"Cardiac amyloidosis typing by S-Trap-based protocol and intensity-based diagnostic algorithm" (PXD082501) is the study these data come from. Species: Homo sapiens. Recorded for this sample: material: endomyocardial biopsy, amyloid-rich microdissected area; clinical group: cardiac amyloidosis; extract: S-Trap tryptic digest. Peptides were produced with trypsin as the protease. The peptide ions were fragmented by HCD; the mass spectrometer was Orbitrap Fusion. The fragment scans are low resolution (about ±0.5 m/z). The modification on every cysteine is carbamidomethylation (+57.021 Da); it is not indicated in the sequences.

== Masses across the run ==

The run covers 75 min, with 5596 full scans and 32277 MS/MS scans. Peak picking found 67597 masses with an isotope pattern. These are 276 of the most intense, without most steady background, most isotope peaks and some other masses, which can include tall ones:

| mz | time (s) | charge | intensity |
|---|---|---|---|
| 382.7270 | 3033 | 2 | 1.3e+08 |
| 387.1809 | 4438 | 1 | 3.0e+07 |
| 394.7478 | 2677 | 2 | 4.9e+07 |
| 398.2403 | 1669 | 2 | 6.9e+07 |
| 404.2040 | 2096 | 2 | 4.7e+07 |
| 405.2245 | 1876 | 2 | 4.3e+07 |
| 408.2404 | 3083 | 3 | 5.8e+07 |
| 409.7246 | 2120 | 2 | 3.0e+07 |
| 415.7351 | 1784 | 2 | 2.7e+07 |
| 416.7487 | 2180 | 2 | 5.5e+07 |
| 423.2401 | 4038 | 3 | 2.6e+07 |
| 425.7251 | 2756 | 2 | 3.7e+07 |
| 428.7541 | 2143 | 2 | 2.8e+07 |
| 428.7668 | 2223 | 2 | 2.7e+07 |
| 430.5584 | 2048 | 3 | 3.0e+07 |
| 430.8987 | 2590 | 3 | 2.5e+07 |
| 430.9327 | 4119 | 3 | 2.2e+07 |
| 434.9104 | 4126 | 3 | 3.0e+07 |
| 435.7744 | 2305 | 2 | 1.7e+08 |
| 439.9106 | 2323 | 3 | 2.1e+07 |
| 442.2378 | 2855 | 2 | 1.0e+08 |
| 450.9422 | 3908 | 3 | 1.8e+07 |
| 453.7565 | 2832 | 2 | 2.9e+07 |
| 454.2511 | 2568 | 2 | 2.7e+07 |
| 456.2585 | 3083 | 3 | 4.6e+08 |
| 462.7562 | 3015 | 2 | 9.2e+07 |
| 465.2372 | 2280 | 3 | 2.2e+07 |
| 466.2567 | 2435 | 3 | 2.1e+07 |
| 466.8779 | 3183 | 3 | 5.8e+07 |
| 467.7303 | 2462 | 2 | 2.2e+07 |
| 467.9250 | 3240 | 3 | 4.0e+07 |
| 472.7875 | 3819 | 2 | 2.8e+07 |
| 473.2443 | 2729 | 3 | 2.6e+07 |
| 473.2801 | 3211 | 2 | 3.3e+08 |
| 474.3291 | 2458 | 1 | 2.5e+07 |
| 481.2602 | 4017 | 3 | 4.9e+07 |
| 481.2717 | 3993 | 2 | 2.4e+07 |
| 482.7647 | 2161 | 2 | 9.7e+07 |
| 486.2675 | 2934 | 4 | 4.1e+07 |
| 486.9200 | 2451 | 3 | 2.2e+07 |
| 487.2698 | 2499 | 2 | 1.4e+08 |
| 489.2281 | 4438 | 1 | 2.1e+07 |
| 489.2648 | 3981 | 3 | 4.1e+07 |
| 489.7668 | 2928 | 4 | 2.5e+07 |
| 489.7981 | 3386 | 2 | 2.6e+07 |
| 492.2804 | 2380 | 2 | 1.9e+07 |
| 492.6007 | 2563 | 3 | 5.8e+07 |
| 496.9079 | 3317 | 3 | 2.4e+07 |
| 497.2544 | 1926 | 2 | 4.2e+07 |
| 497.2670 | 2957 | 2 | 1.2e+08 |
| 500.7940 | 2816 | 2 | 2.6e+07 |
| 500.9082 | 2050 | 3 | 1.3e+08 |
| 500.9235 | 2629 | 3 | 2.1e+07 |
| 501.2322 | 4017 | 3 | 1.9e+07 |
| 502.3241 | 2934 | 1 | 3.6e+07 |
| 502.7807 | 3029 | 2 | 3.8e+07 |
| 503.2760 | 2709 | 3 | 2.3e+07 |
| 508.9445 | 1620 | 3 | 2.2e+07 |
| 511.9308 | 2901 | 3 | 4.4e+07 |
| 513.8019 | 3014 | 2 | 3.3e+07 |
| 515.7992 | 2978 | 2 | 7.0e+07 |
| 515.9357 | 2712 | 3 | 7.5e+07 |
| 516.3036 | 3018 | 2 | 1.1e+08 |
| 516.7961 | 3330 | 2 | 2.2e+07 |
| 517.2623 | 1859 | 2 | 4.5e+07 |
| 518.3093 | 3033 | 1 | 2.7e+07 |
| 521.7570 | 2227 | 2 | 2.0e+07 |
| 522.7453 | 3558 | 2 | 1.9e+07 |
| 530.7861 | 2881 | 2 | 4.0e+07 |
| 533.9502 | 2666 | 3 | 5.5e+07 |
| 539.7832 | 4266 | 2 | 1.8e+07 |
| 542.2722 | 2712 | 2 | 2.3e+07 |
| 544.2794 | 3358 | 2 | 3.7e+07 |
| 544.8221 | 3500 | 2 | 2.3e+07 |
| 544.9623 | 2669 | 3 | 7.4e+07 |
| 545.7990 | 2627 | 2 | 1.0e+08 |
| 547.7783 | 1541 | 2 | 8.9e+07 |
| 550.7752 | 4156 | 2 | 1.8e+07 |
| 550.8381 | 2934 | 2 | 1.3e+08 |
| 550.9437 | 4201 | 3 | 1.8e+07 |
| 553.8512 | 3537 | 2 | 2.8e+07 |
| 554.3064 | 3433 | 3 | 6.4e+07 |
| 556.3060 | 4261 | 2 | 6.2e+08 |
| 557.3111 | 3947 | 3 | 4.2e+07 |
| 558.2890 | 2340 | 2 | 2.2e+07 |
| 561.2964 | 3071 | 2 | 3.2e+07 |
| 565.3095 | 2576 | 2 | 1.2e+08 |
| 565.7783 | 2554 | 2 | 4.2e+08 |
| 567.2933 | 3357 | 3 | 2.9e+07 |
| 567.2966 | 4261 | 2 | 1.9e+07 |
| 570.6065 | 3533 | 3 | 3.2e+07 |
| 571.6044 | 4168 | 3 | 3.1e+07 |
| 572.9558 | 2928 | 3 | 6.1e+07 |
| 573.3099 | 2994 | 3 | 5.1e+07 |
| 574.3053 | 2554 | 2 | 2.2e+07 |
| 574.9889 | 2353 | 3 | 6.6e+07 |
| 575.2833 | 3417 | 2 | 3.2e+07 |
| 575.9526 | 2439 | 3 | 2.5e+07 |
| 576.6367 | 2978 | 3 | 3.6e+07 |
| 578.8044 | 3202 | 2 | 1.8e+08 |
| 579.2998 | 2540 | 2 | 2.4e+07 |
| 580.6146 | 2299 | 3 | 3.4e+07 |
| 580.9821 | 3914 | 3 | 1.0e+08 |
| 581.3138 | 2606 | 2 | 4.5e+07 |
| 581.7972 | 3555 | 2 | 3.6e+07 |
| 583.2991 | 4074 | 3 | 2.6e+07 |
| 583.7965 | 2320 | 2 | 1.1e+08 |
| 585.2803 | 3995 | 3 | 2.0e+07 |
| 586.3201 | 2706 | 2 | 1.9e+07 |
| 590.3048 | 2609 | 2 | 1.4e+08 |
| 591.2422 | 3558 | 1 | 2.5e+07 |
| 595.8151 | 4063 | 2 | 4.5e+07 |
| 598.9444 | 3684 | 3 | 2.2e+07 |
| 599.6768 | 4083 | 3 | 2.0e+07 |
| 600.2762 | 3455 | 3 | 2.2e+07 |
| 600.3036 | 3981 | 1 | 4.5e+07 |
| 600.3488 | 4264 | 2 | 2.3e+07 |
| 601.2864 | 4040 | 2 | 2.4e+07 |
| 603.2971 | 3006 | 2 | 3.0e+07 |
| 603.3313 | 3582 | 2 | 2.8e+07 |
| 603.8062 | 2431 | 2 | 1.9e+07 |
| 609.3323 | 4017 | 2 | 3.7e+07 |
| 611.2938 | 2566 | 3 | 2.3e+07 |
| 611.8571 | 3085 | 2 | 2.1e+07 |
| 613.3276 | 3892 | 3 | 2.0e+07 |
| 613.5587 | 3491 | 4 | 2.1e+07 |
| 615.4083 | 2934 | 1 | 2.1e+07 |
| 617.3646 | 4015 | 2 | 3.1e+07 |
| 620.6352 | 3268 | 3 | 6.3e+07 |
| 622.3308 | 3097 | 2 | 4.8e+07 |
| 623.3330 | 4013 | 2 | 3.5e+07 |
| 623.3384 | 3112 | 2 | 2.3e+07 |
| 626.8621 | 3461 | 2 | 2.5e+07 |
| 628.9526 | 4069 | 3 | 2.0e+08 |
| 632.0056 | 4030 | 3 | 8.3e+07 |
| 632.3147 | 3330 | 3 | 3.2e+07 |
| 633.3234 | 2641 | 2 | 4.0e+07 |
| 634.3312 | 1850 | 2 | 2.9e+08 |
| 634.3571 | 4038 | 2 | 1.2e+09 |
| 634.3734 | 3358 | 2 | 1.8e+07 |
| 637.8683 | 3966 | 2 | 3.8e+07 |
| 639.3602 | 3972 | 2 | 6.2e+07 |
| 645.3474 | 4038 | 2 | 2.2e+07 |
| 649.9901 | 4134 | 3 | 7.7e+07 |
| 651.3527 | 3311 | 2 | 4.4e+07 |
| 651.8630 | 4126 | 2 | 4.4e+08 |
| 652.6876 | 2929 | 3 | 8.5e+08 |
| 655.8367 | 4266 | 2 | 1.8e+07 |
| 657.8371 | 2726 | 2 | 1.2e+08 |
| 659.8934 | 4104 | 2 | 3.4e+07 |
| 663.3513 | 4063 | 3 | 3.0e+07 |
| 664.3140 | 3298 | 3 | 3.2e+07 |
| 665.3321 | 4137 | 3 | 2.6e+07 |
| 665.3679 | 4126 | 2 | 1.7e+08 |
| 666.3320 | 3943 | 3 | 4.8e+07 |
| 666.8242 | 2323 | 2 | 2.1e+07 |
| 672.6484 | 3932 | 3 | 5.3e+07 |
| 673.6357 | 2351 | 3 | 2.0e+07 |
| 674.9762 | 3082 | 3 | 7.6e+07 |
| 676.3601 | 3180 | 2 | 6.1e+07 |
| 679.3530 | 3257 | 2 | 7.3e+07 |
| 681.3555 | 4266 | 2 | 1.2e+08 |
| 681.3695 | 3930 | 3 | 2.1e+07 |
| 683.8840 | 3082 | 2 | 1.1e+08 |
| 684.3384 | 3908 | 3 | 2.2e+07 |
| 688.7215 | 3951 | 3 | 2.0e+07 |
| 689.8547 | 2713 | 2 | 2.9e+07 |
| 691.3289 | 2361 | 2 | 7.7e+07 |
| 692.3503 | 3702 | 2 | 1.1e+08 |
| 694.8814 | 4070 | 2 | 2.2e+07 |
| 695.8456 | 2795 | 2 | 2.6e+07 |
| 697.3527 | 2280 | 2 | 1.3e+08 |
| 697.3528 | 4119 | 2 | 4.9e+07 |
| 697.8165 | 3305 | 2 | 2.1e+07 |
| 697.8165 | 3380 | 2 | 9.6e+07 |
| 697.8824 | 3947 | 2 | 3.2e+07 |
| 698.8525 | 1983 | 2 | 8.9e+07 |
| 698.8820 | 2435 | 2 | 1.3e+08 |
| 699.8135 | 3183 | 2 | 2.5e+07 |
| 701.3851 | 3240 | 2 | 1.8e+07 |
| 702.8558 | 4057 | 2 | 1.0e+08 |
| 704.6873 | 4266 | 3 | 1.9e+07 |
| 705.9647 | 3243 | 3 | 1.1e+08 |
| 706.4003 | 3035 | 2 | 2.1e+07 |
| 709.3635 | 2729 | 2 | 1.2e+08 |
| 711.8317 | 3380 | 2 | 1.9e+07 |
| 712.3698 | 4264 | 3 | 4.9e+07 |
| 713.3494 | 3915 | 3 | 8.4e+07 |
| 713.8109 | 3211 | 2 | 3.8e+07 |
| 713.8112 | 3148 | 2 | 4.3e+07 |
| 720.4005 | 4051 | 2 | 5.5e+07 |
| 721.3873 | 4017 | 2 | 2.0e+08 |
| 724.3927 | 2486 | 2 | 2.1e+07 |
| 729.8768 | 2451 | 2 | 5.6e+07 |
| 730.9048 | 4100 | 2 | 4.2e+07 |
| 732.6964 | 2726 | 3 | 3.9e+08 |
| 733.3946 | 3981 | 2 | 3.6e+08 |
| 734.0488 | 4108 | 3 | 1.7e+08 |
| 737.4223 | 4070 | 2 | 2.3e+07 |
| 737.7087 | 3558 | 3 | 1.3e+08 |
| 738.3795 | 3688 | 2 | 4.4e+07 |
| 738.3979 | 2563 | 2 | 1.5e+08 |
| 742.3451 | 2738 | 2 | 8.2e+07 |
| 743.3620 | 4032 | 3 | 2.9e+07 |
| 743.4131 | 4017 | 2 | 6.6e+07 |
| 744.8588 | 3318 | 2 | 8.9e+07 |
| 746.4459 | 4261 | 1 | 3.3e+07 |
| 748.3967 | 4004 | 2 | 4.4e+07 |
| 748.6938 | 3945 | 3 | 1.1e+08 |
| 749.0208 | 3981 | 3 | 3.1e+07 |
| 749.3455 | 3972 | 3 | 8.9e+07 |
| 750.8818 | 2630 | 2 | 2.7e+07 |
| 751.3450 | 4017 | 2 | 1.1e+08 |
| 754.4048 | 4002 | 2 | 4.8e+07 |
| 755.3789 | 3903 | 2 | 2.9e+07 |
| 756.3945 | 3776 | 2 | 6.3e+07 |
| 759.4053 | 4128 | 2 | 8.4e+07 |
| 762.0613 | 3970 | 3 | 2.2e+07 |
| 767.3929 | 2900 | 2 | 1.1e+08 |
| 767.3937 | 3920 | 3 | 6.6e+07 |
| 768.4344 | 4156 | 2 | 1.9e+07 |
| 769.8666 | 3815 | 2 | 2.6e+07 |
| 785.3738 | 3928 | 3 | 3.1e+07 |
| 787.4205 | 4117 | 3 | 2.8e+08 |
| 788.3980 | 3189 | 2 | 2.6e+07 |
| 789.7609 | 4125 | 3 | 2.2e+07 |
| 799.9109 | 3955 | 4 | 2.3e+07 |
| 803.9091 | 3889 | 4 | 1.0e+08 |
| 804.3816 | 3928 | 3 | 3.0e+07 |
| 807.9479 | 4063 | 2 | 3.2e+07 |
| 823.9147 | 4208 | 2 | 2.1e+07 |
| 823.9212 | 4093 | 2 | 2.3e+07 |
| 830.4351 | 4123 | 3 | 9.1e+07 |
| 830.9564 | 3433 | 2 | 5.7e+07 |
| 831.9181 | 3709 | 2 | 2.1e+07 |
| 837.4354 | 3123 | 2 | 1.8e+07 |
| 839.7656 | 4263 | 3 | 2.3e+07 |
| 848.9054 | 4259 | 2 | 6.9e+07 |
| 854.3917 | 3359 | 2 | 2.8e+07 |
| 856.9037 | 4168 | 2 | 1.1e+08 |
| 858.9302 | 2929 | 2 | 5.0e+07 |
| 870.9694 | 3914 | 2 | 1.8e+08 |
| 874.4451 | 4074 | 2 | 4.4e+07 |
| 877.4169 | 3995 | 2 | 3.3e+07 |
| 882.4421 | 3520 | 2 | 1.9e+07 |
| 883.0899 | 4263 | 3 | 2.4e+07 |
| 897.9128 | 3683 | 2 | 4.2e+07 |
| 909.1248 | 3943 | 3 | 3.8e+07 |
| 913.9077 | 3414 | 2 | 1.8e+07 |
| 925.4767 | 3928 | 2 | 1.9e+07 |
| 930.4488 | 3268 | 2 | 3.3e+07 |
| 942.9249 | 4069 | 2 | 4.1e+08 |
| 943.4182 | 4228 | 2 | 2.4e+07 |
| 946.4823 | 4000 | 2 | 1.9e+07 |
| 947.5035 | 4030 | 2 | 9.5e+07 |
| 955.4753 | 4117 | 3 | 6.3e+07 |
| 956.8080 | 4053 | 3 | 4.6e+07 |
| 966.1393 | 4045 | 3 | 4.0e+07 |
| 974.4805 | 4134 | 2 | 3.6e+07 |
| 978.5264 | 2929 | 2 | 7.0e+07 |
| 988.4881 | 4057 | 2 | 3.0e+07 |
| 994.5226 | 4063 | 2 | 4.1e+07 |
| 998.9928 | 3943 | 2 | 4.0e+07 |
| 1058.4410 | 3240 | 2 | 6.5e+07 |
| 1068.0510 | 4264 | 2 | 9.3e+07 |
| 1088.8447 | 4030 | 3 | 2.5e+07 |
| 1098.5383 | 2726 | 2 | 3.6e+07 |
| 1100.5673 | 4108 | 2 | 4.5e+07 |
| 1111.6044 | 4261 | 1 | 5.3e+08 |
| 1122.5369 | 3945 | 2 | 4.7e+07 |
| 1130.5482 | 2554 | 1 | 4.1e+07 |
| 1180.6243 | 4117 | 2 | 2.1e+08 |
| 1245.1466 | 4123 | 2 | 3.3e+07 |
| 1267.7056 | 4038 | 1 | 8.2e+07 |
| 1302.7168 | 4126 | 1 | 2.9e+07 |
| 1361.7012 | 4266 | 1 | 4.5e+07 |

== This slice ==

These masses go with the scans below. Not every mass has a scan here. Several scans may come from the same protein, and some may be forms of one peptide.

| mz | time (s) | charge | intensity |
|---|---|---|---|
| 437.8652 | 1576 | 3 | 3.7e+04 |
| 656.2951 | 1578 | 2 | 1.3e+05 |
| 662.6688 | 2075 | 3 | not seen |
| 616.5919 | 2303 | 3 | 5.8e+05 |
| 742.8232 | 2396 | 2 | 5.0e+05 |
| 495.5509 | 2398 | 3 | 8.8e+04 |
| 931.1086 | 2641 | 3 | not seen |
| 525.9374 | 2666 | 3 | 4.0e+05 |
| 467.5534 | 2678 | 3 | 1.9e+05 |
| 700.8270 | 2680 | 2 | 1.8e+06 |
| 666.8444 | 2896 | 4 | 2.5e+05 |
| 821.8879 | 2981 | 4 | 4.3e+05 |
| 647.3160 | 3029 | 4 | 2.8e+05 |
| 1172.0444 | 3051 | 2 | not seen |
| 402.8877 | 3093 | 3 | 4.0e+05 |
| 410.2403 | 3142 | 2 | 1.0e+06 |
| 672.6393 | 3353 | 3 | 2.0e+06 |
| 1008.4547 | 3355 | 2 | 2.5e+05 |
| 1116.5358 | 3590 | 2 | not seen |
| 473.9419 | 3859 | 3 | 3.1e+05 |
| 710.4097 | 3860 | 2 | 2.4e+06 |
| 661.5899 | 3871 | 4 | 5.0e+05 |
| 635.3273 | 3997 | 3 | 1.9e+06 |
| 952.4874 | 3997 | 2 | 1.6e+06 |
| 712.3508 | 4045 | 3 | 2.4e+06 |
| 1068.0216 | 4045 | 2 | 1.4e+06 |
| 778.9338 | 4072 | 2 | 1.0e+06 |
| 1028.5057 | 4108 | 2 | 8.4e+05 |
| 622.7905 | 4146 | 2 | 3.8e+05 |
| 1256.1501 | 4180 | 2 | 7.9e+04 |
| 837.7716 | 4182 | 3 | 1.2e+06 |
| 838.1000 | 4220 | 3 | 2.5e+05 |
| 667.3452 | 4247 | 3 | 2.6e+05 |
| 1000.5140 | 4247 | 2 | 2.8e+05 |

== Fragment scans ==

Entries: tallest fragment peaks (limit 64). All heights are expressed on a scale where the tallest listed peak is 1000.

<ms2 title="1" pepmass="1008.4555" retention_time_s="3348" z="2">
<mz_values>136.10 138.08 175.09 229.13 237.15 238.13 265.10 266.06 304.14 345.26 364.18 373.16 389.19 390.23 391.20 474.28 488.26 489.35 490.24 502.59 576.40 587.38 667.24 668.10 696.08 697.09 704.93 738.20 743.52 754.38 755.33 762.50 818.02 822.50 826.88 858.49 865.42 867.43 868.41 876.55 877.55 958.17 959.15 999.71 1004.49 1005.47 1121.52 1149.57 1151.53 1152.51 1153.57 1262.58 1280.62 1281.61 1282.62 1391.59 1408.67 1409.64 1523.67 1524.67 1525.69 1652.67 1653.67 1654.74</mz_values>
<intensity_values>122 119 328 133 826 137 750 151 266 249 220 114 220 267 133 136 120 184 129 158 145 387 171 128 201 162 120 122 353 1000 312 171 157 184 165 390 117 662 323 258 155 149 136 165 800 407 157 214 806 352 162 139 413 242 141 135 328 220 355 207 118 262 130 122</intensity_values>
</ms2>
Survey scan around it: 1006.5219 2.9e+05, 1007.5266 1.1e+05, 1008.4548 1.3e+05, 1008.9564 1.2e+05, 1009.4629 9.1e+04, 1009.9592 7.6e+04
Call: TYVEDQEFHISSFEER, firm, 99%
Source protein: Titin (TTN, Q8WZ42)
Interpreted peaks: 136.10: Imm-Y, 175.09: y1+, 237.15: a2+, 265.10: b2+, 304.14: y2+, 364.18: b3+, 576.40: y9++, 667.24: y5+, 704.93: y11++, 754.38: y6+, 755.33: y6+ M+1, 762.50: y12++, 818.02: y13-H2O++, 826.88: y13++, 865.42: b7+, 867.43: y7+, 868.41: y7+ M+1, 876.55: y14++, 958.17: y15++, 999.71: p-H2O++, 1004.49: y8+, 1005.47: y8+ M+1, 1121.52: a9+, 1149.57: b9+, 1151.53: y9+, 1152.51: y9+ M+1, 1262.58: b10+, 1280.62: y10+, 1281.61: y10+ M+1, 1391.59: y11-NH3+, 1408.67: y11+, 1409.64: y11+ M+1, 1523.67: y12+, 1524.67: y12+ M+1, 1652.67: y13+, 1653.67: y13+ M+1

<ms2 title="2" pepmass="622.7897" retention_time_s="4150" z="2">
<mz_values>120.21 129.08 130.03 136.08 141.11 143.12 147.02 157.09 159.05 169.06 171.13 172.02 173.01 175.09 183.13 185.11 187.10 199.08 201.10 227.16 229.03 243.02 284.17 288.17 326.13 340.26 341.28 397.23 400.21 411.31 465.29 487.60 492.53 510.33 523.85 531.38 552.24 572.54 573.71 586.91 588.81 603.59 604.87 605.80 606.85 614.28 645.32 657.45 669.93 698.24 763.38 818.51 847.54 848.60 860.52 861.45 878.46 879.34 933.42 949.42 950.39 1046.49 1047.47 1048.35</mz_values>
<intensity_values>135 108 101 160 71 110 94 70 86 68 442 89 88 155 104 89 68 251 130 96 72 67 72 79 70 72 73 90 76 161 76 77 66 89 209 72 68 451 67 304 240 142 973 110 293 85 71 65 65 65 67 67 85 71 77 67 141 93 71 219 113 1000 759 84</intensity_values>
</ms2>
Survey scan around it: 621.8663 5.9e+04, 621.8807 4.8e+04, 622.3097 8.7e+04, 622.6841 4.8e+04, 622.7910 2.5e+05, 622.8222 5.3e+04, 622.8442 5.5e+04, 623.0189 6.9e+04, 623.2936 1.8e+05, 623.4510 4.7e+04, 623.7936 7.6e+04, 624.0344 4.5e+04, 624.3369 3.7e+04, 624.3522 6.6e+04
Call: no peptide assigned

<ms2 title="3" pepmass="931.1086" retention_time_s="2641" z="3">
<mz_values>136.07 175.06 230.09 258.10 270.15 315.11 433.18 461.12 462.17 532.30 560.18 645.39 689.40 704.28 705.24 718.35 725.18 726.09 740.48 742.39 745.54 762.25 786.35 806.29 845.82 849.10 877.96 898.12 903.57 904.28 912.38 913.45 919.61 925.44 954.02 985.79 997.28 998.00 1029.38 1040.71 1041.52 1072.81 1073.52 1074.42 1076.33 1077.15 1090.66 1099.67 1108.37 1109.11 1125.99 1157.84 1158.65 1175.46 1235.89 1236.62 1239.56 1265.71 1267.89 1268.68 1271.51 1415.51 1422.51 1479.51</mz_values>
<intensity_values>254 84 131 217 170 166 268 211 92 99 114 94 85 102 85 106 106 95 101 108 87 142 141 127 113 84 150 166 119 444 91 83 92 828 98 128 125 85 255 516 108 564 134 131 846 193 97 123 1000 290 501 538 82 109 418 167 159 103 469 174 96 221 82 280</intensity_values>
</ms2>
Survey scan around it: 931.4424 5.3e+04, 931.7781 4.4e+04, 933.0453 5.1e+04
Call: QEGYVASSSEAEM[+15.9949]RETTLTTSTQIR, firm, 99%
Source protein: Titin (TTN, Q8WZ42)
Interpreted peaks: 136.07: Imm-Y, 175.06: y1+, 230.09: a2+, 258.10: b2+, 270.15: y2-H2O+, 315.11: b3+, 461.12: b4-NH3+, 560.18: b5-NH3+, 704.28: y12++, 718.35: b7-NH3+, 806.29: y7+, 919.61: y8+, 925.44: p-H2O+++, 985.79: y17++, 1029.38: y18++, 1072.81: y19++, 1108.37: y20++, 1157.84: y21++, 1239.56: y22++, 1267.89: y23++

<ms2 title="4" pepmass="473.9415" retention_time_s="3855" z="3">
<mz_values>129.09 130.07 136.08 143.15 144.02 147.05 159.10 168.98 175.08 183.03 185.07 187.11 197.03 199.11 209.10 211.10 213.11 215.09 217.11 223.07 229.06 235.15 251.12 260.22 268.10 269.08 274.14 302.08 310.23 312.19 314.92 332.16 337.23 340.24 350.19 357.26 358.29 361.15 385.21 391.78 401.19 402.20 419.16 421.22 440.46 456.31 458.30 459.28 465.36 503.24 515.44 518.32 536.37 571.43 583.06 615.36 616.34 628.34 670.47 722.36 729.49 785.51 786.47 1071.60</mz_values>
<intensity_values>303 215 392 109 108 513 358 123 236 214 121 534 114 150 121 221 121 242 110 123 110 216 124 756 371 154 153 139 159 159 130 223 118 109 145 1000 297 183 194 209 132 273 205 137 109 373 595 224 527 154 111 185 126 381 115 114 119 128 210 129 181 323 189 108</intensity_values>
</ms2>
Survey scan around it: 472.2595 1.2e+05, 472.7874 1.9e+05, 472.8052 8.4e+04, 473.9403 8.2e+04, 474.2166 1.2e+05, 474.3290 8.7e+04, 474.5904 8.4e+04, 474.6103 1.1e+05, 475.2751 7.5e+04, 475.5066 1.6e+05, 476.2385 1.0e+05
Call: VSVYSVDVITPLK, firm, 99%
Source protein: Titin (TTN, Q8WZ42)
Interpreted peaks: 129.09: y1-H2O+, 136.08: Imm-Y, 147.05: y1+, 159.10: a2+, 187.11: b2+, 260.22: y2+, 340.24: y3-NH3+, 357.26: y3+, 358.29: y3+ M+1, 421.22: a4+, 458.30: y4+, 459.28: y4+ M+1, 518.32: b5-H2O+, 536.37: b5+, 571.43: y5+, 628.34: b12-H2O++, 670.47: y6+, 785.51: y7+, 786.47: y7+ M+1

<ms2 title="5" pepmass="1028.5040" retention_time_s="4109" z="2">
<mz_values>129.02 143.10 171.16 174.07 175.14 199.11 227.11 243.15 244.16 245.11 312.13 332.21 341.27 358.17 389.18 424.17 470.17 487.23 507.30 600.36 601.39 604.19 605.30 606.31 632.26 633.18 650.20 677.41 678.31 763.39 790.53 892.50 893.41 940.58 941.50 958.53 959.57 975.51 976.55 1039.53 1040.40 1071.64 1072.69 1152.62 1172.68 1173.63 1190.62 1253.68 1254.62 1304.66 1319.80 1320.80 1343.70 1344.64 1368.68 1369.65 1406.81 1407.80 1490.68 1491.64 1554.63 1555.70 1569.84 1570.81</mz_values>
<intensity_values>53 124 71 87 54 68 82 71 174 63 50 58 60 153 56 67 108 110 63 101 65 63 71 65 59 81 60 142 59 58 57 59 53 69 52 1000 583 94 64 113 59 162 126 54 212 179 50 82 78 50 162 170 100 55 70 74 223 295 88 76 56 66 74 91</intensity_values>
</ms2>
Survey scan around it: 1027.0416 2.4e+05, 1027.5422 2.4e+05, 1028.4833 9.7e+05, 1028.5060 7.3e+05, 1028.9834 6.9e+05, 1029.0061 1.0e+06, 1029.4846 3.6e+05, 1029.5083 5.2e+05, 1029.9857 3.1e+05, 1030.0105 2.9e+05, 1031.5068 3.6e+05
Call: EDAGNYSFTIPALGLSTSGR, firm, 99%
Source protein: Titin (TTN, Q8WZ42)
Interpreted peaks: 175.14: y1+, 227.11: b2-H2O+, 245.11: b2+, 470.17: b5-NH3+, 487.23: b5+, 507.30: y5+, 632.26: b6-H2O+, 633.18: b6-NH3+, 650.20: b6+, 677.41: y7+, 678.31: y7+ M+1, 790.53: y8+, 940.58: y10-H2O+, 958.53: y10+, 959.57: y10+ M+1, 1071.64: y11+, 1072.69: y11+ M+1, 1172.68: y12+, 1173.63: y12+ M+1, 1319.80: y13+, 1406.81: y14+, 1569.84: y15+

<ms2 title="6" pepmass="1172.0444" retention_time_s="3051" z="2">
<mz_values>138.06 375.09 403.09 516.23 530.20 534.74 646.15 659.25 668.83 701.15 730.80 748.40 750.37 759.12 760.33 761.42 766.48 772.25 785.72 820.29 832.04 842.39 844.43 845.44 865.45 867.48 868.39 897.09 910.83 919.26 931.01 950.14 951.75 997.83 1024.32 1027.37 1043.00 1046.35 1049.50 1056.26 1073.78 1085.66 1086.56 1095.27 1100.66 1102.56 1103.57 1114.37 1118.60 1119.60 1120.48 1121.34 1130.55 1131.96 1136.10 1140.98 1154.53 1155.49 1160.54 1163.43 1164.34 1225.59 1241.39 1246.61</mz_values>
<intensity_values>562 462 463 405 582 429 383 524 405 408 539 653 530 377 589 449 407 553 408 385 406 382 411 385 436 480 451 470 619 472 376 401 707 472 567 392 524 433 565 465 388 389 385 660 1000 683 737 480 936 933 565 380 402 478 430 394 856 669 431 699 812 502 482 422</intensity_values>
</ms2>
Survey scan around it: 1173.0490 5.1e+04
Call: EPGHLEESYAQQTTLEYGYK, good, 90%
Source protein: Titin (TTN, Q8WZ42)
Interpreted peaks: 403.09: b4-H2O+, 516.23: b5-H2O+, 530.20: y4+, 659.25: y5+, 772.25: y6+, 1102.56: y9+, 1163.43: p-H2O++, 1241.39: b11+

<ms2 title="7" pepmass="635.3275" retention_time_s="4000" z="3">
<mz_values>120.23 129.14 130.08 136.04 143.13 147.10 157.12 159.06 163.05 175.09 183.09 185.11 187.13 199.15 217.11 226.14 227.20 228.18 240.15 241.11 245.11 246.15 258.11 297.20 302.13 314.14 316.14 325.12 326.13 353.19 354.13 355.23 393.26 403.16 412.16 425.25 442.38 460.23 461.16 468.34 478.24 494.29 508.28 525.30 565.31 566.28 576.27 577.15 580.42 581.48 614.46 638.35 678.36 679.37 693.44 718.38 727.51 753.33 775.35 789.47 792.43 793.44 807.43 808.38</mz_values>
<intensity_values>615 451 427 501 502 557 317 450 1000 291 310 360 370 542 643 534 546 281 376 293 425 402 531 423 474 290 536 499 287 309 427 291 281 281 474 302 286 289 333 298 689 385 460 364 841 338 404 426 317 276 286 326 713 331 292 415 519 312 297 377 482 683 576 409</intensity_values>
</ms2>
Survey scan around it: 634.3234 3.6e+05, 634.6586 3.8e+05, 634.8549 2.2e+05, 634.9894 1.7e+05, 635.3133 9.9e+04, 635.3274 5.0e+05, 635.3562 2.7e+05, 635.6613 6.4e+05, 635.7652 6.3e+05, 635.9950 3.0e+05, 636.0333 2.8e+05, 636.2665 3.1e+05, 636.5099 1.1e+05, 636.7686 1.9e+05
Call: GPAVEALDSEQEIATFVK, firm, 99%
Source protein: Titin (TTN, Q8WZ42)
Interpreted peaks: 147.10: y1+, 226.14: b3+, 246.15: y2+, 325.12: b4+, 393.26: y3+, 468.34: y8++, 494.29: y4+, 525.30: b6+, 565.31: y5+, 566.28: y5+ M+1, 576.27: y10++, 638.35: b7+, 678.36: y6+, 679.37: y6+ M+1, 753.33: b8+, 807.43: y7+

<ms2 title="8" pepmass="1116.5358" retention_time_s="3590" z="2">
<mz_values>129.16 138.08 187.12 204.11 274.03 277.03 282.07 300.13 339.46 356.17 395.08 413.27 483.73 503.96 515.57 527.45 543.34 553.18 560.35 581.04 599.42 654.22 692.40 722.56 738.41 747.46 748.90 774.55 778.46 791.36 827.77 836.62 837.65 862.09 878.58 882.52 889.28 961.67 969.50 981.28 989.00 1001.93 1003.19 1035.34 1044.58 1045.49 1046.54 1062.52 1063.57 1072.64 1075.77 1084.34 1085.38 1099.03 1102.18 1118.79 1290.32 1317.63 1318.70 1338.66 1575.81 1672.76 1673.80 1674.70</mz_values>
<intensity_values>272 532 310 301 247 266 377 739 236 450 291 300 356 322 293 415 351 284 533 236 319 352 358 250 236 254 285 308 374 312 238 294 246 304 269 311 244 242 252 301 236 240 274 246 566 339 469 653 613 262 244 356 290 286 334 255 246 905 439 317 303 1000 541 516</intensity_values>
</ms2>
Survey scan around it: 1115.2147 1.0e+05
Call: EGILM[+15.9949]PEEPETQAVLSDTEK, good, 90%
Source protein: Titin (TTN, Q8WZ42)
Interpreted peaks: 129.16: y1-H2O+, 187.12: b2+, 282.07: b3-H2O+, 300.13: b3+, 395.08: b4-H2O+, 413.27: b4+, 560.35: b5+, 692.40: y6+, 791.36: y7+, 1317.63: y12+, 1318.70: y12+ M+1, 1575.81: y14+, 1672.76: y15+, 1673.80: y15+ M+1

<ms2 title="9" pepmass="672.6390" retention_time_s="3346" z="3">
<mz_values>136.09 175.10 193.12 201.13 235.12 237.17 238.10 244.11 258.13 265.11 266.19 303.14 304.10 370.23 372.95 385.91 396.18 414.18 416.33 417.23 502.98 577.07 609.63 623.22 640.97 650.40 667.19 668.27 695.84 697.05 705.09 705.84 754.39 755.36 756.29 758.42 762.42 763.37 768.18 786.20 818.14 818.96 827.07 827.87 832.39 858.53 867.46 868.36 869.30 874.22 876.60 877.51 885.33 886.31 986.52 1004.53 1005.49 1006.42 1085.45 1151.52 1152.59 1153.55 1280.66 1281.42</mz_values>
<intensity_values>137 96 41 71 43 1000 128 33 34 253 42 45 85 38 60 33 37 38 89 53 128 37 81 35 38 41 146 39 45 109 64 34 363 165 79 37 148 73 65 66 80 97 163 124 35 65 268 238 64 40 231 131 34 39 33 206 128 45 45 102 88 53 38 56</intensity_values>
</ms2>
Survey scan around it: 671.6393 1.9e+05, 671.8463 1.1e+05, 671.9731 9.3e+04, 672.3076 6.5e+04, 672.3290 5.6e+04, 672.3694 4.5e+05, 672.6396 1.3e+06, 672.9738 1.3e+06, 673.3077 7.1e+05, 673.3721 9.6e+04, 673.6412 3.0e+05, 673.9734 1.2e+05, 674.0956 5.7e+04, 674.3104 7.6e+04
Same neutral mass as scan 1, at another charge and at about the same time. The peaks in common include scan 1's y7+, y8+, y9+, y10+, y11++, y12++, y13++ and y14++.
Call: TYVEDQEFHISSFEER, firm, 99%
Source protein: Titin (TTN, Q8WZ42)
Interpreted peaks: 136.09: Imm-Y, 175.10: y1+, 237.17: a2+, 265.11: b2+, 304.10: y2+, 502.98: y8++, 640.97: y10++, 667.19: y5+, 668.27: y5+ M+1, 705.09: y11++, 754.39: y6+, 755.36: y6+ M+1, 762.42: y12++, 827.07: y13++, 867.46: y7+, 876.60: y14++, 1004.53: y8+, 1005.49: y8+ M+1, 1151.52: y9+, 1152.59: y9+ M+1, 1280.66: y10+

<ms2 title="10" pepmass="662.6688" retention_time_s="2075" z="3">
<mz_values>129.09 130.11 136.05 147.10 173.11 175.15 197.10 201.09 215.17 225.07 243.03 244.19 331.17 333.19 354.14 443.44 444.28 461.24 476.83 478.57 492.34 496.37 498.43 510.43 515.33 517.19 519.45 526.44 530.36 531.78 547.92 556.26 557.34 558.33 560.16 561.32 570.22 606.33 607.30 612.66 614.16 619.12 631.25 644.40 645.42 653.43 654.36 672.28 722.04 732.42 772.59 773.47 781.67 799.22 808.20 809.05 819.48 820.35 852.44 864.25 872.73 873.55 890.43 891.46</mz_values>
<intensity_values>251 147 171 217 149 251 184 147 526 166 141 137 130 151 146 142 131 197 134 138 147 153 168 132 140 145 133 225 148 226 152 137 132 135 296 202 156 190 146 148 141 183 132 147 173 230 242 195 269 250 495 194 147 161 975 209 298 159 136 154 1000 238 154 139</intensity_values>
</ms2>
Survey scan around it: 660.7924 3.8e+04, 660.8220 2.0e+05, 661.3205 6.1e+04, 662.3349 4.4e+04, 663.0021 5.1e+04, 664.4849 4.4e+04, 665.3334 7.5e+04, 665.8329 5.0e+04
Call: ELEATVREPAASGDVQGTR, firm, 99%
Source protein: Xin actin-binding repeat-containing protein 1 (XIRP1, Q702N8)
Interpreted peaks: 175.15: y1+, 215.17: a2+, 333.19: y3+, 354.14: b3-H2O+, 461.24: y4+, 672.28: y13++, 722.04: y14++, 732.42: y7+, 772.59: y15++, 808.20: y16++, 819.48: y8+, 820.35: y8+ M+1, 872.73: y17++, 890.43: y9+

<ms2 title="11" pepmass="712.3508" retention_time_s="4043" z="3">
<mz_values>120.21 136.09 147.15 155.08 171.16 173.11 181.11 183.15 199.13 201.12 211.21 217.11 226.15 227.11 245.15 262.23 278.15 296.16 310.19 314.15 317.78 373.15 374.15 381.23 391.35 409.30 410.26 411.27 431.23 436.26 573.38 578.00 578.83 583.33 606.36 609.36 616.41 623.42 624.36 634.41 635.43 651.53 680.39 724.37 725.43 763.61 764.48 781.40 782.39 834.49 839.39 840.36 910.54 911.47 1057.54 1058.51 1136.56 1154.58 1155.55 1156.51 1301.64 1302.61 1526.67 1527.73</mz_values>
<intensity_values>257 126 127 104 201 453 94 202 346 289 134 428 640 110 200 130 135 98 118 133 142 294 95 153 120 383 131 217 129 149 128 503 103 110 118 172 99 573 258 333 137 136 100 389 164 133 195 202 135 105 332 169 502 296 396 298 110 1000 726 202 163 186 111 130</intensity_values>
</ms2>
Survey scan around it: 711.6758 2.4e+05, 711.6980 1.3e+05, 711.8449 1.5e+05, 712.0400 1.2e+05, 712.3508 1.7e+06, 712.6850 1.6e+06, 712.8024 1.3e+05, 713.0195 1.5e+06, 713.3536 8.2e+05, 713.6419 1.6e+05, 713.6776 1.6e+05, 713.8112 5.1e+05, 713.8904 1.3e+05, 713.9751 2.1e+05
Call: AEPTPLPQFPFADTPDTYK, firm, 99%
Source protein: Titin (TTN, Q8WZ42)
Interpreted peaks: 120.21: Imm-F, 136.09: Imm-Y, 147.15: y1+, 173.11: a2+, 183.15: b2-H2O+, 201.12: b2+, 310.19: y2+, 381.23: b4-H2O+, 411.27: y3+, 578.00: y10++, 606.36: y5-NH3+, 609.36: b6+, 623.42: y5+, 624.36: y5+ M+1, 651.53: y11++, 724.37: y6+, 725.43: y6+ M+1, 834.49: b8+, 839.39: y7+, 840.36: y7+ M+1, 910.54: y8+, 911.47: y8+ M+1, 1057.54: y9+, 1058.51: y9+ M+1, 1136.56: y10-H2O+, 1154.58: y10+, 1155.55: y10+ M+1, 1301.64: y11+, 1526.67: y13+, 1527.73: y13+ M+1

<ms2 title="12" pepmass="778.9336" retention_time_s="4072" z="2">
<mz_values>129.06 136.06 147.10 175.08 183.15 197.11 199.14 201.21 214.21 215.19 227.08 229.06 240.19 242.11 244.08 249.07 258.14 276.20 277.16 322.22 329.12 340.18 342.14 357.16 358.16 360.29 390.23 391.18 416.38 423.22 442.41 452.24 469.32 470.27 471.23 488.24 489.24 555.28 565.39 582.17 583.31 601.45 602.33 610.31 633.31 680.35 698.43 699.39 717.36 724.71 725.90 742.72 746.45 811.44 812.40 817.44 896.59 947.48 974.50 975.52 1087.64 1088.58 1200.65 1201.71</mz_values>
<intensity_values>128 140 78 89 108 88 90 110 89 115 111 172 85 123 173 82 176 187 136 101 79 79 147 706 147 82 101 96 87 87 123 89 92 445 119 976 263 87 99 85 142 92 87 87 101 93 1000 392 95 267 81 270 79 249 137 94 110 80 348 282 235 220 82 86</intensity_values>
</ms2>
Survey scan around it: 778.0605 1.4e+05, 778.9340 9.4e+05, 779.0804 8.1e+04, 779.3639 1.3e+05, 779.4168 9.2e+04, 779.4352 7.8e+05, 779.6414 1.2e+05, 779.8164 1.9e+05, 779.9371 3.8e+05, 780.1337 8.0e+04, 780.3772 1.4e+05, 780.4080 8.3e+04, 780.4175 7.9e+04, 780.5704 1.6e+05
Call: LDQLIYIPLPDEK, firm, 99%
Source protein: Transitional endoplasmic reticulum ATPase (VCP, P55072)
Interpreted peaks: 129.06: y1-H2O+, 136.06: Imm-Y, 147.10: y1+, 201.21: a2+, 229.06: b2+, 258.14: y2-H2O+, 276.20: y2+, 329.12: a3+, 340.18: b3-NH3+, 357.16: b3+, 358.16: b3+ M+1, 391.18: y3+, 452.24: b4-H2O+, 470.27: b4+, 488.24: y4+, 489.24: y4+ M+1, 555.28: a5+, 565.39: b5-H2O+, 583.31: b5+, 680.35: y6-H2O+, 698.43: y6+, 699.39: y6+ M+1, 746.45: b6+, 811.44: y7+, 812.40: y7+ M+1, 974.50: y8+, 1087.64: y9+, 1200.65: y10+

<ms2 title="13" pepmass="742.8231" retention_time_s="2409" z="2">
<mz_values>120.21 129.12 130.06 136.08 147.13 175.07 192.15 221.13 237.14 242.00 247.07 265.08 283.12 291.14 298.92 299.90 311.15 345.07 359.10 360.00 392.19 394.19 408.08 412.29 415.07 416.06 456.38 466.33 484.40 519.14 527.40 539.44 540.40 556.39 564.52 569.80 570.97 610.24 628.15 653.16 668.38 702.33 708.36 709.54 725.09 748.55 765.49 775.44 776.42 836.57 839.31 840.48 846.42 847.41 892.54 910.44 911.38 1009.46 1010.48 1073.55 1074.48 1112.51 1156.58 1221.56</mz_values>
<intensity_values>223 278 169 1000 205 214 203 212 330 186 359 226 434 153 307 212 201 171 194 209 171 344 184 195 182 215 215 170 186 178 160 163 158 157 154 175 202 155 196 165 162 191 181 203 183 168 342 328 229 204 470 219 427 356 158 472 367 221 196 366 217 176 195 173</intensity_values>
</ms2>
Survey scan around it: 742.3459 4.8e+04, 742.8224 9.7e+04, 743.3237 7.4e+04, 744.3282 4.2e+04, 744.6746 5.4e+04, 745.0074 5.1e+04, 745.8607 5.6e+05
Call: YTFYAGENM[+15.9949]TSGK, firm, 99%
Source protein: Titin (TTN, Q8WZ42)
Interpreted peaks: 120.21: Imm-F, 129.12: y1-H2O+, 147.13: y1+, 237.14: a2+, 247.07: b2-H2O+, 265.08: b2+, 291.14: y3+, 392.19: y4+, 394.19: b3-H2O+, 412.29: b3+, 539.44: y5+, 628.15: b5-H2O+, 653.16: y6+, 839.31: y8+, 840.48: y8+ M+1, 910.44: y9+, 1073.55: y10+, 1074.48: y10+ M+1

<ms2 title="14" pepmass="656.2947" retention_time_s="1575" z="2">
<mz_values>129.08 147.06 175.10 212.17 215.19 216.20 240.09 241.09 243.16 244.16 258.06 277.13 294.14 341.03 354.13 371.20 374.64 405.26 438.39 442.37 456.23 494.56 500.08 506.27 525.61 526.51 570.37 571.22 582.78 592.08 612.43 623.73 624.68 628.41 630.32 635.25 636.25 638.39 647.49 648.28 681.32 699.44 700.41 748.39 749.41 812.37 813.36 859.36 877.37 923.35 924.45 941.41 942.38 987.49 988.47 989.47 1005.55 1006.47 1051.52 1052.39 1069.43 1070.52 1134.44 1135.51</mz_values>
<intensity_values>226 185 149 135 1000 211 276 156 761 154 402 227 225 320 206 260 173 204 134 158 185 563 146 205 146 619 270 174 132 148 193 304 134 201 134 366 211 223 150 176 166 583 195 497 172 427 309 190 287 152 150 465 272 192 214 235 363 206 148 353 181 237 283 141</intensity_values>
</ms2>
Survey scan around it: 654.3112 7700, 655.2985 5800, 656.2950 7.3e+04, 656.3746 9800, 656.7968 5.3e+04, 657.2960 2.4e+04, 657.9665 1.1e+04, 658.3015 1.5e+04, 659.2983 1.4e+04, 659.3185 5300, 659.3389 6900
Call: IEQEIEM[+15.9949]EM[+15.9949]K, firm, 99%
Source protein: Titin (TTN, Q8WZ42)
Interpreted peaks: 129.08: y1-H2O+, 147.06: y1+, 215.19: a2+, 243.16: b2+, 277.13: y2-NH3+, 294.14: y2+, 354.13: b3-NH3+, 371.20: b3+, 570.37: y4+, 647.49: p-H2O++, 681.32: y5-H2O+, 699.44: y5+, 700.41: y5+ M+1, 812.37: y6+, 941.41: y7+, 942.38: y7+ M+1, 1069.43: y8+

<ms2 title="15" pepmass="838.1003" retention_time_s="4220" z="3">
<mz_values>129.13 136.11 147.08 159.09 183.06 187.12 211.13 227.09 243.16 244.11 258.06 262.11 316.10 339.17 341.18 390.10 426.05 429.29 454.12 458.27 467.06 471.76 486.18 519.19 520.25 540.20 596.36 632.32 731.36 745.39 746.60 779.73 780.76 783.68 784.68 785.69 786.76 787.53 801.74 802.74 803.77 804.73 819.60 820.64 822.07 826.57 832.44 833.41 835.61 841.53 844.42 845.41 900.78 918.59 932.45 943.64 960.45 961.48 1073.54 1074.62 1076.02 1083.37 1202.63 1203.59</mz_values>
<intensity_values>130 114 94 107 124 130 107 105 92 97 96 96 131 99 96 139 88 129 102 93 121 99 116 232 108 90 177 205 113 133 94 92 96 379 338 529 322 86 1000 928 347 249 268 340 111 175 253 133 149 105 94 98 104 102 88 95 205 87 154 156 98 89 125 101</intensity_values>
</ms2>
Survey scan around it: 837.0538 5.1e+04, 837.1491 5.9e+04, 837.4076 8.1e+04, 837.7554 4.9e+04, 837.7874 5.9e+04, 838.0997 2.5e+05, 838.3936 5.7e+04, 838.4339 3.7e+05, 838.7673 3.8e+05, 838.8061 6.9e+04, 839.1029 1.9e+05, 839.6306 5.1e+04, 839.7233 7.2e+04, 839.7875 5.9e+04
Call: AN[+0.9840]ELSSQLPLGAQELQSILEQDK, firm, 99%
Source protein: Titin (TTN, Q8WZ42)
Interpreted peaks: 129.13: y1-H2O+, 147.08: y1+, 159.09: a2+, 187.12: b2+, 244.11: y2-H2O+, 262.11: y2+, 316.10: b3+, 390.10: y3+, 429.29: b4+, 519.19: y4+, 520.25: y4+ M+1, 632.32: y5+, 731.36: b7+, 745.39: y6+, 832.44: y7+, 833.41: y7+ M+1, 844.42: b8+, 960.45: y8+, 961.48: y8+ M+1, 1073.54: y9+, 1202.63: y10+, 1203.59: y10+ M+1

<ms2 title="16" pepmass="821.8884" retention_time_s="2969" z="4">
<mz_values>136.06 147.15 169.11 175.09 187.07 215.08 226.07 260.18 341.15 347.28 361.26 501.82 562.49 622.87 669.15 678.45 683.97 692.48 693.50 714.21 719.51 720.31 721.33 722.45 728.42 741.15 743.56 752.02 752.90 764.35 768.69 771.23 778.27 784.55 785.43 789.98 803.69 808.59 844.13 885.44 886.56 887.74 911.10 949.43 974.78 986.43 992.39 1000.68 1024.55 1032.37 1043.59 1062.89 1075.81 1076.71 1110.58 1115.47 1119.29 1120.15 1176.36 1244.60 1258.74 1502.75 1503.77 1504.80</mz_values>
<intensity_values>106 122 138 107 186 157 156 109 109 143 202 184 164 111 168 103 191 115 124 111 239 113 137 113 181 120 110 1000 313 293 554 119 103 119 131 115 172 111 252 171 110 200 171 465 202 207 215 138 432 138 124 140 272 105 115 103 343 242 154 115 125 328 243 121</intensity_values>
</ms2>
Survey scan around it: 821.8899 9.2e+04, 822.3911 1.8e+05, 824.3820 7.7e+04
Call: VDPQDGEGHLSSDSSSALPFSQSAPQRDELK, firm, 99%
Source protein: Xin actin-binding repeat-containing protein 1 (XIRP1, Q702N8)
Interpreted peaks: 147.15: y1+, 187.07: a2+, 215.08: b2+, 260.18: y2+, 741.15: b7+, 752.02: y13++, 808.59: y14++, 844.13: y15++, 885.44: y7+, 886.56: y7+ M+1, 887.74: y16++, 911.10: y26+++, 949.43: y27+++, 974.78: y18++, 1024.55: y29+++, 1032.37: y19++, 1043.59: y9+, 1062.89: y30+++, 1075.81: y20++, 1119.29: y21++, 1244.60: y23++, 1258.74: y11+, 1502.75: y13+, 1503.77: y13+ M+1

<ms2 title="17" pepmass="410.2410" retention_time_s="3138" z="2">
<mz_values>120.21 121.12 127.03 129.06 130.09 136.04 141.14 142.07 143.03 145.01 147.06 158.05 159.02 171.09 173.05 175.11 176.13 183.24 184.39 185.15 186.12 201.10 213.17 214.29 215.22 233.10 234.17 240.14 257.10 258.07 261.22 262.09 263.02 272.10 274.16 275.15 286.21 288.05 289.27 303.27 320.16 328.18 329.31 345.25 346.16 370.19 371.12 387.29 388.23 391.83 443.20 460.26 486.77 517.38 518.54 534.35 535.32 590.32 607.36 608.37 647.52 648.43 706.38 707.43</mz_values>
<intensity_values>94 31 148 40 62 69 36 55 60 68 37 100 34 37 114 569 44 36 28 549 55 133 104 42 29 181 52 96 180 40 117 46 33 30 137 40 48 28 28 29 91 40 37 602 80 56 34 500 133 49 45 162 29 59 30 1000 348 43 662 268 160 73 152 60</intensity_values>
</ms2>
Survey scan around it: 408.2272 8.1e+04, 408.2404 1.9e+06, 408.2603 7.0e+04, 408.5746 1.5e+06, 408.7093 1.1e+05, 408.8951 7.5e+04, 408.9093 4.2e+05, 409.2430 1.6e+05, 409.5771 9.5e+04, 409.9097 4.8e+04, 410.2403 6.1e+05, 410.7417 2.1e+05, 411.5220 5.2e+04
Call: GDIFLVR, good, 85%
Source protein: Transitional endoplasmic reticulum ATPase (VCP, P55072)
Interpreted peaks: 120.21: Imm-F, 145.01: a2+, 158.05: y1-NH3+, 173.05: b2+, 175.11: y1+, 257.10: y2-NH3+, 274.16: y2+, 286.21: b3+, 387.29: y3+, 388.23: y3+ M+1, 517.38: y4-NH3+, 534.35: y4+, 535.32: y4+ M+1, 647.52: y5+, 648.43: y5+ M+1

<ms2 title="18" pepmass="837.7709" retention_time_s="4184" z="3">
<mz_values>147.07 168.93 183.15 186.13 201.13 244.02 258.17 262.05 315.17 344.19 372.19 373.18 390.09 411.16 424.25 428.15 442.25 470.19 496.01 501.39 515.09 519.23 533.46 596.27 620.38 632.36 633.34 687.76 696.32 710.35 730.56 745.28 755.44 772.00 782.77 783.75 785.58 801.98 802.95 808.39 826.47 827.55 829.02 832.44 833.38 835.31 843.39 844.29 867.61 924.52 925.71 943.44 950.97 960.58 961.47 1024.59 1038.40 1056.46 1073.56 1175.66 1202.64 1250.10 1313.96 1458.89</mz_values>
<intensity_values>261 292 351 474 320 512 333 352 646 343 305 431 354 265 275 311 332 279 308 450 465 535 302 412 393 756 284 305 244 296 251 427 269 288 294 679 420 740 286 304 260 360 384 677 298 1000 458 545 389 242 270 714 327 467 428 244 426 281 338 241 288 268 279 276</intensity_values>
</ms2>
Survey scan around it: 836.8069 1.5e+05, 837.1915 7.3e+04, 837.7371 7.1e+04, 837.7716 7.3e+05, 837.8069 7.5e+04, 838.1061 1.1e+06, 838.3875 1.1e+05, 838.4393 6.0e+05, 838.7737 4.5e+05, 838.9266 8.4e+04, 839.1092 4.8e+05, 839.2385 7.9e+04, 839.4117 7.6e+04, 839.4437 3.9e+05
Against scan 15, this peptide measures about 0.99 Da lighter. Shared peaks include scan 15's y3+, y4+, y5+, y6+, y7+, y8+, y9+ and y10+.
Call: ANELSSQLPLGAQELQSILEQDK, firm, 99%
Source protein: Titin (TTN, Q8WZ42)
Interpreted peaks: 147.07: y1+, 186.13: b2+, 262.05: y2+, 315.17: b3+, 373.18: y6++ or y3-NH3+, 390.09: y3+, 411.16: b4-NH3+, 428.15: b4+, 519.23: y4+, 632.36: y5+, 633.34: y5+ M+1, 745.28: y6+, 832.44: y7+, 833.38: y7+ M+1, 835.31: y15++, 843.39: b8+, 960.58: y8+, 1056.46: y9-NH3+, 1073.56: y9+, 1202.64: y10+, 1458.89: y13+

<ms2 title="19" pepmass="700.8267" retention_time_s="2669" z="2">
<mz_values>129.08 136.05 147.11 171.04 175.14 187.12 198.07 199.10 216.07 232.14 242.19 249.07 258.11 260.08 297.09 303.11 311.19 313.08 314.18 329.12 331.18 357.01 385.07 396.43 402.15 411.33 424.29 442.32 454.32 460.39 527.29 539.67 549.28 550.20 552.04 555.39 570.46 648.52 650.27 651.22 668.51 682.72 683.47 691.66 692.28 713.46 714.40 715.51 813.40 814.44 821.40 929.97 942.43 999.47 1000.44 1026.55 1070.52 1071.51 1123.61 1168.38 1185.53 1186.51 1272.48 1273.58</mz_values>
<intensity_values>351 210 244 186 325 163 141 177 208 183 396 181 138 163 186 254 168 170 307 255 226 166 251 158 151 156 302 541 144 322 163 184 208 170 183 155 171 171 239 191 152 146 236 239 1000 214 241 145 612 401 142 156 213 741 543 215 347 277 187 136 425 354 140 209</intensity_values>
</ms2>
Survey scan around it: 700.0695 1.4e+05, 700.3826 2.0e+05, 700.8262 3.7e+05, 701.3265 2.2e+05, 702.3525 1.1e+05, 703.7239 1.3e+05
Call: QSDAGEYTFVAGR, firm, 99%
Source protein: Titin (TTN, Q8WZ42)
Interpreted peaks: 136.05: Imm-Y, 175.14: y1+, 198.07: b2-H2O+, 199.10: b2-NH3+, 216.07: b2+, 232.14: y2+, 303.11: a3+ or y3+, 313.08: b3-H2O+, 314.18: b3-NH3+, 331.18: b3+, 385.07: b4-NH3+, 402.15: b4+ or y4+, 549.28: y5+, 650.27: y6+, 692.28: p-H2O++, 813.40: y7+, 814.44: y7+ M+1, 942.43: y8+, 999.47: y9+, 1000.44: y9+ M+1, 1070.52: y10+, 1071.51: y10+ M+1, 1185.53: y11+, 1186.51: y11+ M+1, 1272.48: y12+

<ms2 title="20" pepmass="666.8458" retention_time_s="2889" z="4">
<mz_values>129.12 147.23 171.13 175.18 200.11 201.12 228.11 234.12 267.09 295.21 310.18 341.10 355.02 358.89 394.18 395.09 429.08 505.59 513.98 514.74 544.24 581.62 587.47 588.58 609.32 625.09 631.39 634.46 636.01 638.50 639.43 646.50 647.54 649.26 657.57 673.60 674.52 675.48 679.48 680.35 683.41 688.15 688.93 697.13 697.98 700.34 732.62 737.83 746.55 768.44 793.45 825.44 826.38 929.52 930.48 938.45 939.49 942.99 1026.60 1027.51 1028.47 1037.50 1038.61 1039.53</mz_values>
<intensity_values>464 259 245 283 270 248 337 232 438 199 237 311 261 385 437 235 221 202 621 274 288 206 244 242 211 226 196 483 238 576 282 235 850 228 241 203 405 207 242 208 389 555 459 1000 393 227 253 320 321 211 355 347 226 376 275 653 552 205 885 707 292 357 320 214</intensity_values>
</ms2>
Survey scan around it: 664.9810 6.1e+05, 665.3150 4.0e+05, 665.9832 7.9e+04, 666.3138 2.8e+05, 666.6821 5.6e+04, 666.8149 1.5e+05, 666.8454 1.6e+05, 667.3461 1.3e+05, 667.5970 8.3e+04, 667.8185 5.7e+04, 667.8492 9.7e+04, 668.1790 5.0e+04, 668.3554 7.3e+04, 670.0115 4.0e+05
Call: QVLLKEEHSDNVVM[+15.9949]PPDQIIESK, good, 95%
Source protein: Titin (TTN, Q8WZ42)
Interpreted peaks: 129.12: y1-H2O+, 147.23: y1+, 200.11: a2+, 228.11: b2+, 234.12: y2+, 295.21: y5++, 341.10: b3+, 513.98: y9++, 587.47: y10++, 609.32: y16+++, 647.54: b11++, 697.13: b12++, 700.34: y6-NH3+, 746.55: b13++, 929.52: y8+, 930.48: y8+ M+1, 1026.60: y9+, 1027.51: y9+ M+1

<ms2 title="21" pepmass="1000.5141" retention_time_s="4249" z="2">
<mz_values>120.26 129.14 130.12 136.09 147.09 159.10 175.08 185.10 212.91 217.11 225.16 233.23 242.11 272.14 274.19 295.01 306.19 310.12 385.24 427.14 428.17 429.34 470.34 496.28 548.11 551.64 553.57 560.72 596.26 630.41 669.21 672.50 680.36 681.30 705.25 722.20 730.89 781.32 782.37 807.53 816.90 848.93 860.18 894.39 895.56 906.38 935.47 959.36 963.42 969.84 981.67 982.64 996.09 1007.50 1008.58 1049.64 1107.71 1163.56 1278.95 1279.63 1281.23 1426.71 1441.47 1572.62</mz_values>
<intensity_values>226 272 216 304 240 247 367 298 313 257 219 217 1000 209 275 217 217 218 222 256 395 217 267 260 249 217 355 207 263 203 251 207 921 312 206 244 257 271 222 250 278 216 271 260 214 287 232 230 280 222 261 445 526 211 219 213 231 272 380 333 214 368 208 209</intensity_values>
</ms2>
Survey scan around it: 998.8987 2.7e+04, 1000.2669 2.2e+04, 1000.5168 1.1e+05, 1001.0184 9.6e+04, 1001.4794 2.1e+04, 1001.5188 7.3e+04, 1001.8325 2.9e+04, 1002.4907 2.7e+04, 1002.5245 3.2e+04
Call: IQWFFN[+0.9840]GVLLTPSADYK, good, 95%
Source protein: Titin (TTN, Q8WZ42)
Interpreted peaks: 129.14: y1-H2O+, 136.09: Imm-Y, 147.09: y1+, 159.10: Imm-W, 225.16: b2-NH3+, 242.11: b2+, 310.12: y2+, 428.17: b3+, 496.28: y4+, 553.57: y10++, 680.36: y6+, 681.30: y6+ M+1, 705.25: b5-NH3+, 722.20: b5+, 781.32: y7+, 894.39: b7+ or y8+, 1007.50: y9+, 1163.56: y11+, 1572.62: y14+

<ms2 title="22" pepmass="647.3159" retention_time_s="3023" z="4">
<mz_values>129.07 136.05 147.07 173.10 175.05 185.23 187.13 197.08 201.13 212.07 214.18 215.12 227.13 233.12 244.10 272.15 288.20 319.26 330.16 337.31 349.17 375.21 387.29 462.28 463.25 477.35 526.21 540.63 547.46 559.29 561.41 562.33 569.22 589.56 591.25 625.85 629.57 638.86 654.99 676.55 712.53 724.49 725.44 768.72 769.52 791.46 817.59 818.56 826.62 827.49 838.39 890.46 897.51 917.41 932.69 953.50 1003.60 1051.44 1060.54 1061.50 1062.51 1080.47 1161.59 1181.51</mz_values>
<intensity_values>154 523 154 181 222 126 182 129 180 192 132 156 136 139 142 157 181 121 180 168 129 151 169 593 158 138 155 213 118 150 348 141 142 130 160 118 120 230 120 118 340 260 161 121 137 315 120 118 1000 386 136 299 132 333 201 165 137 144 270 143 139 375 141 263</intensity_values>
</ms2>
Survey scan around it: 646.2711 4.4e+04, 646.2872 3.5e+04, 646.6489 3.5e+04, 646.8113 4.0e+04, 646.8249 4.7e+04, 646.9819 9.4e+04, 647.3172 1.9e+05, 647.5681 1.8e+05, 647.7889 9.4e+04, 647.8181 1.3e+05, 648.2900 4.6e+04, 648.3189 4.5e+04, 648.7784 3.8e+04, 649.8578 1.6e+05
Call: TDLNHENLK[+14.0157]GGDDLDPNYVLSSR, speculative, 35%; else TDLNHE[+14.0157]NLKGGDDLDPNYVLSSR, speculative, 30%; else TD[+14.0157]LNHENLKGGDDLDPNYVLSSR, speculative, 15%; else TDLNHENLKGGD[+14.0157]DLDPNYVLSSR, speculative, 5%
Source protein: Creatine kinase M-type (CKM, P06732)
Interpreted peaks, taking the likeliest candidate: 136.05: Imm-Y, 175.05: y1+, 244.10: y2-H2O+, 330.16: b3+, 349.17: y3+, 462.28: y4+, 463.25: y4+ M+1, 540.63: b9++, 561.41: y5+, 562.33: y5+ M+1, 654.99: b12++, 712.53: b13++, 724.49: y6+, 826.62: b15++, 838.39: y7+, 1003.60: y18++

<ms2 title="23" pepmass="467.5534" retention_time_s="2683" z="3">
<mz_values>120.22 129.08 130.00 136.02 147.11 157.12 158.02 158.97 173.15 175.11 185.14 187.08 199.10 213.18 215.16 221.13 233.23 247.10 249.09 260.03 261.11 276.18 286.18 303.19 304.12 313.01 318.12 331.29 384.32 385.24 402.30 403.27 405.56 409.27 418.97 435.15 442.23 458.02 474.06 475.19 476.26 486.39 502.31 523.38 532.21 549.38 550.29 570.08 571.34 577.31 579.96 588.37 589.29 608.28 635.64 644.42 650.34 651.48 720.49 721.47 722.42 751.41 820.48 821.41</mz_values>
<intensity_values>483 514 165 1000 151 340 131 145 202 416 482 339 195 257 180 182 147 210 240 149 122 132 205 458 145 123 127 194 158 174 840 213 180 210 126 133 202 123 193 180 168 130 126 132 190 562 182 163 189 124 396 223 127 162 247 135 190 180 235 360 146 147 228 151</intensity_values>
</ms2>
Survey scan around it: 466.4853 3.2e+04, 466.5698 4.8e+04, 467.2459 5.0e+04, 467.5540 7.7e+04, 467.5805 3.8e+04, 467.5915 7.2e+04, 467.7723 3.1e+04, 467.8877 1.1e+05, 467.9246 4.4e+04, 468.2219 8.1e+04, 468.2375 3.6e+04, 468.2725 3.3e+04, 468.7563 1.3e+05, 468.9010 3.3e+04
The same neutral mass as scan 19, in a different charge state and at about the same time. Shared peaks include scan 19's y1+, y5+ and y6+.
Call: QSDAGEYTFVAGR, firm, 99%
Source protein: Titin (TTN, Q8WZ42)
Interpreted peaks: 120.22: Imm-F, 136.02: Imm-Y, 157.12: y1-H2O+, 175.11: y1+, 199.10: b2-NH3+, 215.16: y2-NH3+, 303.19: y3+, 384.32: y4-H2O+, 385.24: y4-NH3+ or b4-NH3+, 402.30: y4+, 403.27: y4+ M+1, 442.23: b5-NH3+, 549.38: y5+, 550.29: y5+ M+1, 588.37: b6+, 650.34: y6+, 751.41: b7+

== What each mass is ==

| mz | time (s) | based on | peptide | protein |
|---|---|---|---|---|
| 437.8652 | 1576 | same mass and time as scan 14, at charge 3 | IEQEIEM[+15.9949]EM[+15.9949]K | TTN |
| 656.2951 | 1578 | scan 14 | IEQEIEM[+15.9949]EM[+15.9949]K | TTN |
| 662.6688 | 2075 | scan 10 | ELEATVREPAASGDVQGTR | XIRP1 |
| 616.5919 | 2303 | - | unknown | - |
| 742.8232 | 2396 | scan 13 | YTFYAGENM[+15.9949]TSGK | TTN |
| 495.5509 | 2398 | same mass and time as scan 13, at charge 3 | YTFYAGENM[+15.9949]TSGK | TTN |
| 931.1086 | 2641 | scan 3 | QEGYVASSSEAEM[+15.9949]RETTLTTSTQIR | TTN |
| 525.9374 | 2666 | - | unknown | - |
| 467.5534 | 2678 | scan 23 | QSDAGEYTFVAGR | TTN |
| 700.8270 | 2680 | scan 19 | QSDAGEYTFVAGR | TTN |
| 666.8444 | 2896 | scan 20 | QVLLKEEHSDNVVM[+15.9949]PPDQIIESK | TTN |
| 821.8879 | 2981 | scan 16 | VDPQDGEGHLSSDSSSALPFSQSAPQRDELK | XIRP1 |
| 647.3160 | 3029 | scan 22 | TDLNHENLK[+14.0157]GGDDLDPNYVLSSR (site uncertain) | CKM |
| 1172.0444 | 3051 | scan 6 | EPGHLEESYAQQTTLEYGYK | TTN |
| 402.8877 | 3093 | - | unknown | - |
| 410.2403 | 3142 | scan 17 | GDIFLVR | VCP |
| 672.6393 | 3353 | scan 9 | TYVEDQEFHISSFEER | TTN |
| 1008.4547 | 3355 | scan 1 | TYVEDQEFHISSFEER | TTN |
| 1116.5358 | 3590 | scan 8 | EGILM[+15.9949]PEEPETQAVLSDTEK | TTN |
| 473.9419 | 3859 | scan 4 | VSVYSVDVITPLK | TTN |
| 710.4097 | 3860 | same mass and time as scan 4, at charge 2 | VSVYSVDVITPLK | TTN |
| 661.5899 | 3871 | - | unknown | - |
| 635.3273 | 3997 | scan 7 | GPAVEALDSEQEIATFVK | TTN |
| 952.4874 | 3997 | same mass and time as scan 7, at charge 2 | GPAVEALDSEQEIATFVK | TTN |
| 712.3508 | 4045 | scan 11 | AEPTPLPQFPFADTPDTYK | TTN |
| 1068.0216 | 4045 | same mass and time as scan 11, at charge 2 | AEPTPLPQFPFADTPDTYK | TTN |
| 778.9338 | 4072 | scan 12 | LDQLIYIPLPDEK | VCP |
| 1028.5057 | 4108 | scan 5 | EDAGNYSFTIPALGLSTSGR | TTN |
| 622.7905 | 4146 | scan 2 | unknown | - |
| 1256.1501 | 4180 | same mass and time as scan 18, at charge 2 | ANELSSQLPLGAQELQSILEQDK | TTN |
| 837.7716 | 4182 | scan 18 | ANELSSQLPLGAQELQSILEQDK | TTN |
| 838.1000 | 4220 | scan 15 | AN[+0.9840]ELSSQLPLGAQELQSILEQDK | TTN |
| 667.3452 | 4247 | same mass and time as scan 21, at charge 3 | IQWFFN[+0.9840]GVLLTPSADYK | TTN |
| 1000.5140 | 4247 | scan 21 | IQWFFN[+0.9840]GVLLTPSADYK | TTN |

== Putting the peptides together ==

- Scans 1, 3, 4, 5, 6, 7, 8, 9, 11, 13, 14, 15, 18, 19, 20, 21 and 23: 14 peptides of Titin (TTN, Q8WZ42). These scans cover residues 347-371, 719-738, 873-891, 1238-1253, 2420-2452, 2602-2614, 3212-3224, 3444-3453, 3534-3550, 3742-3759, 3783-3805, 3847-3866 and 4021-4043 of its 34350 residues.
- Scans 10 and 16: 2 peptides of Xin actin-binding repeat-containing protein 1 (XIRP1, Q702N8). These scans cover residues 174-192 and 405-435 of its 1843 residues.
- Scans 12 and 17: 2 peptides of Transitional endoplasmic reticulum ATPase (VCP, P55072). These scans cover residues 149-155 and 639-651 of its 806 residues.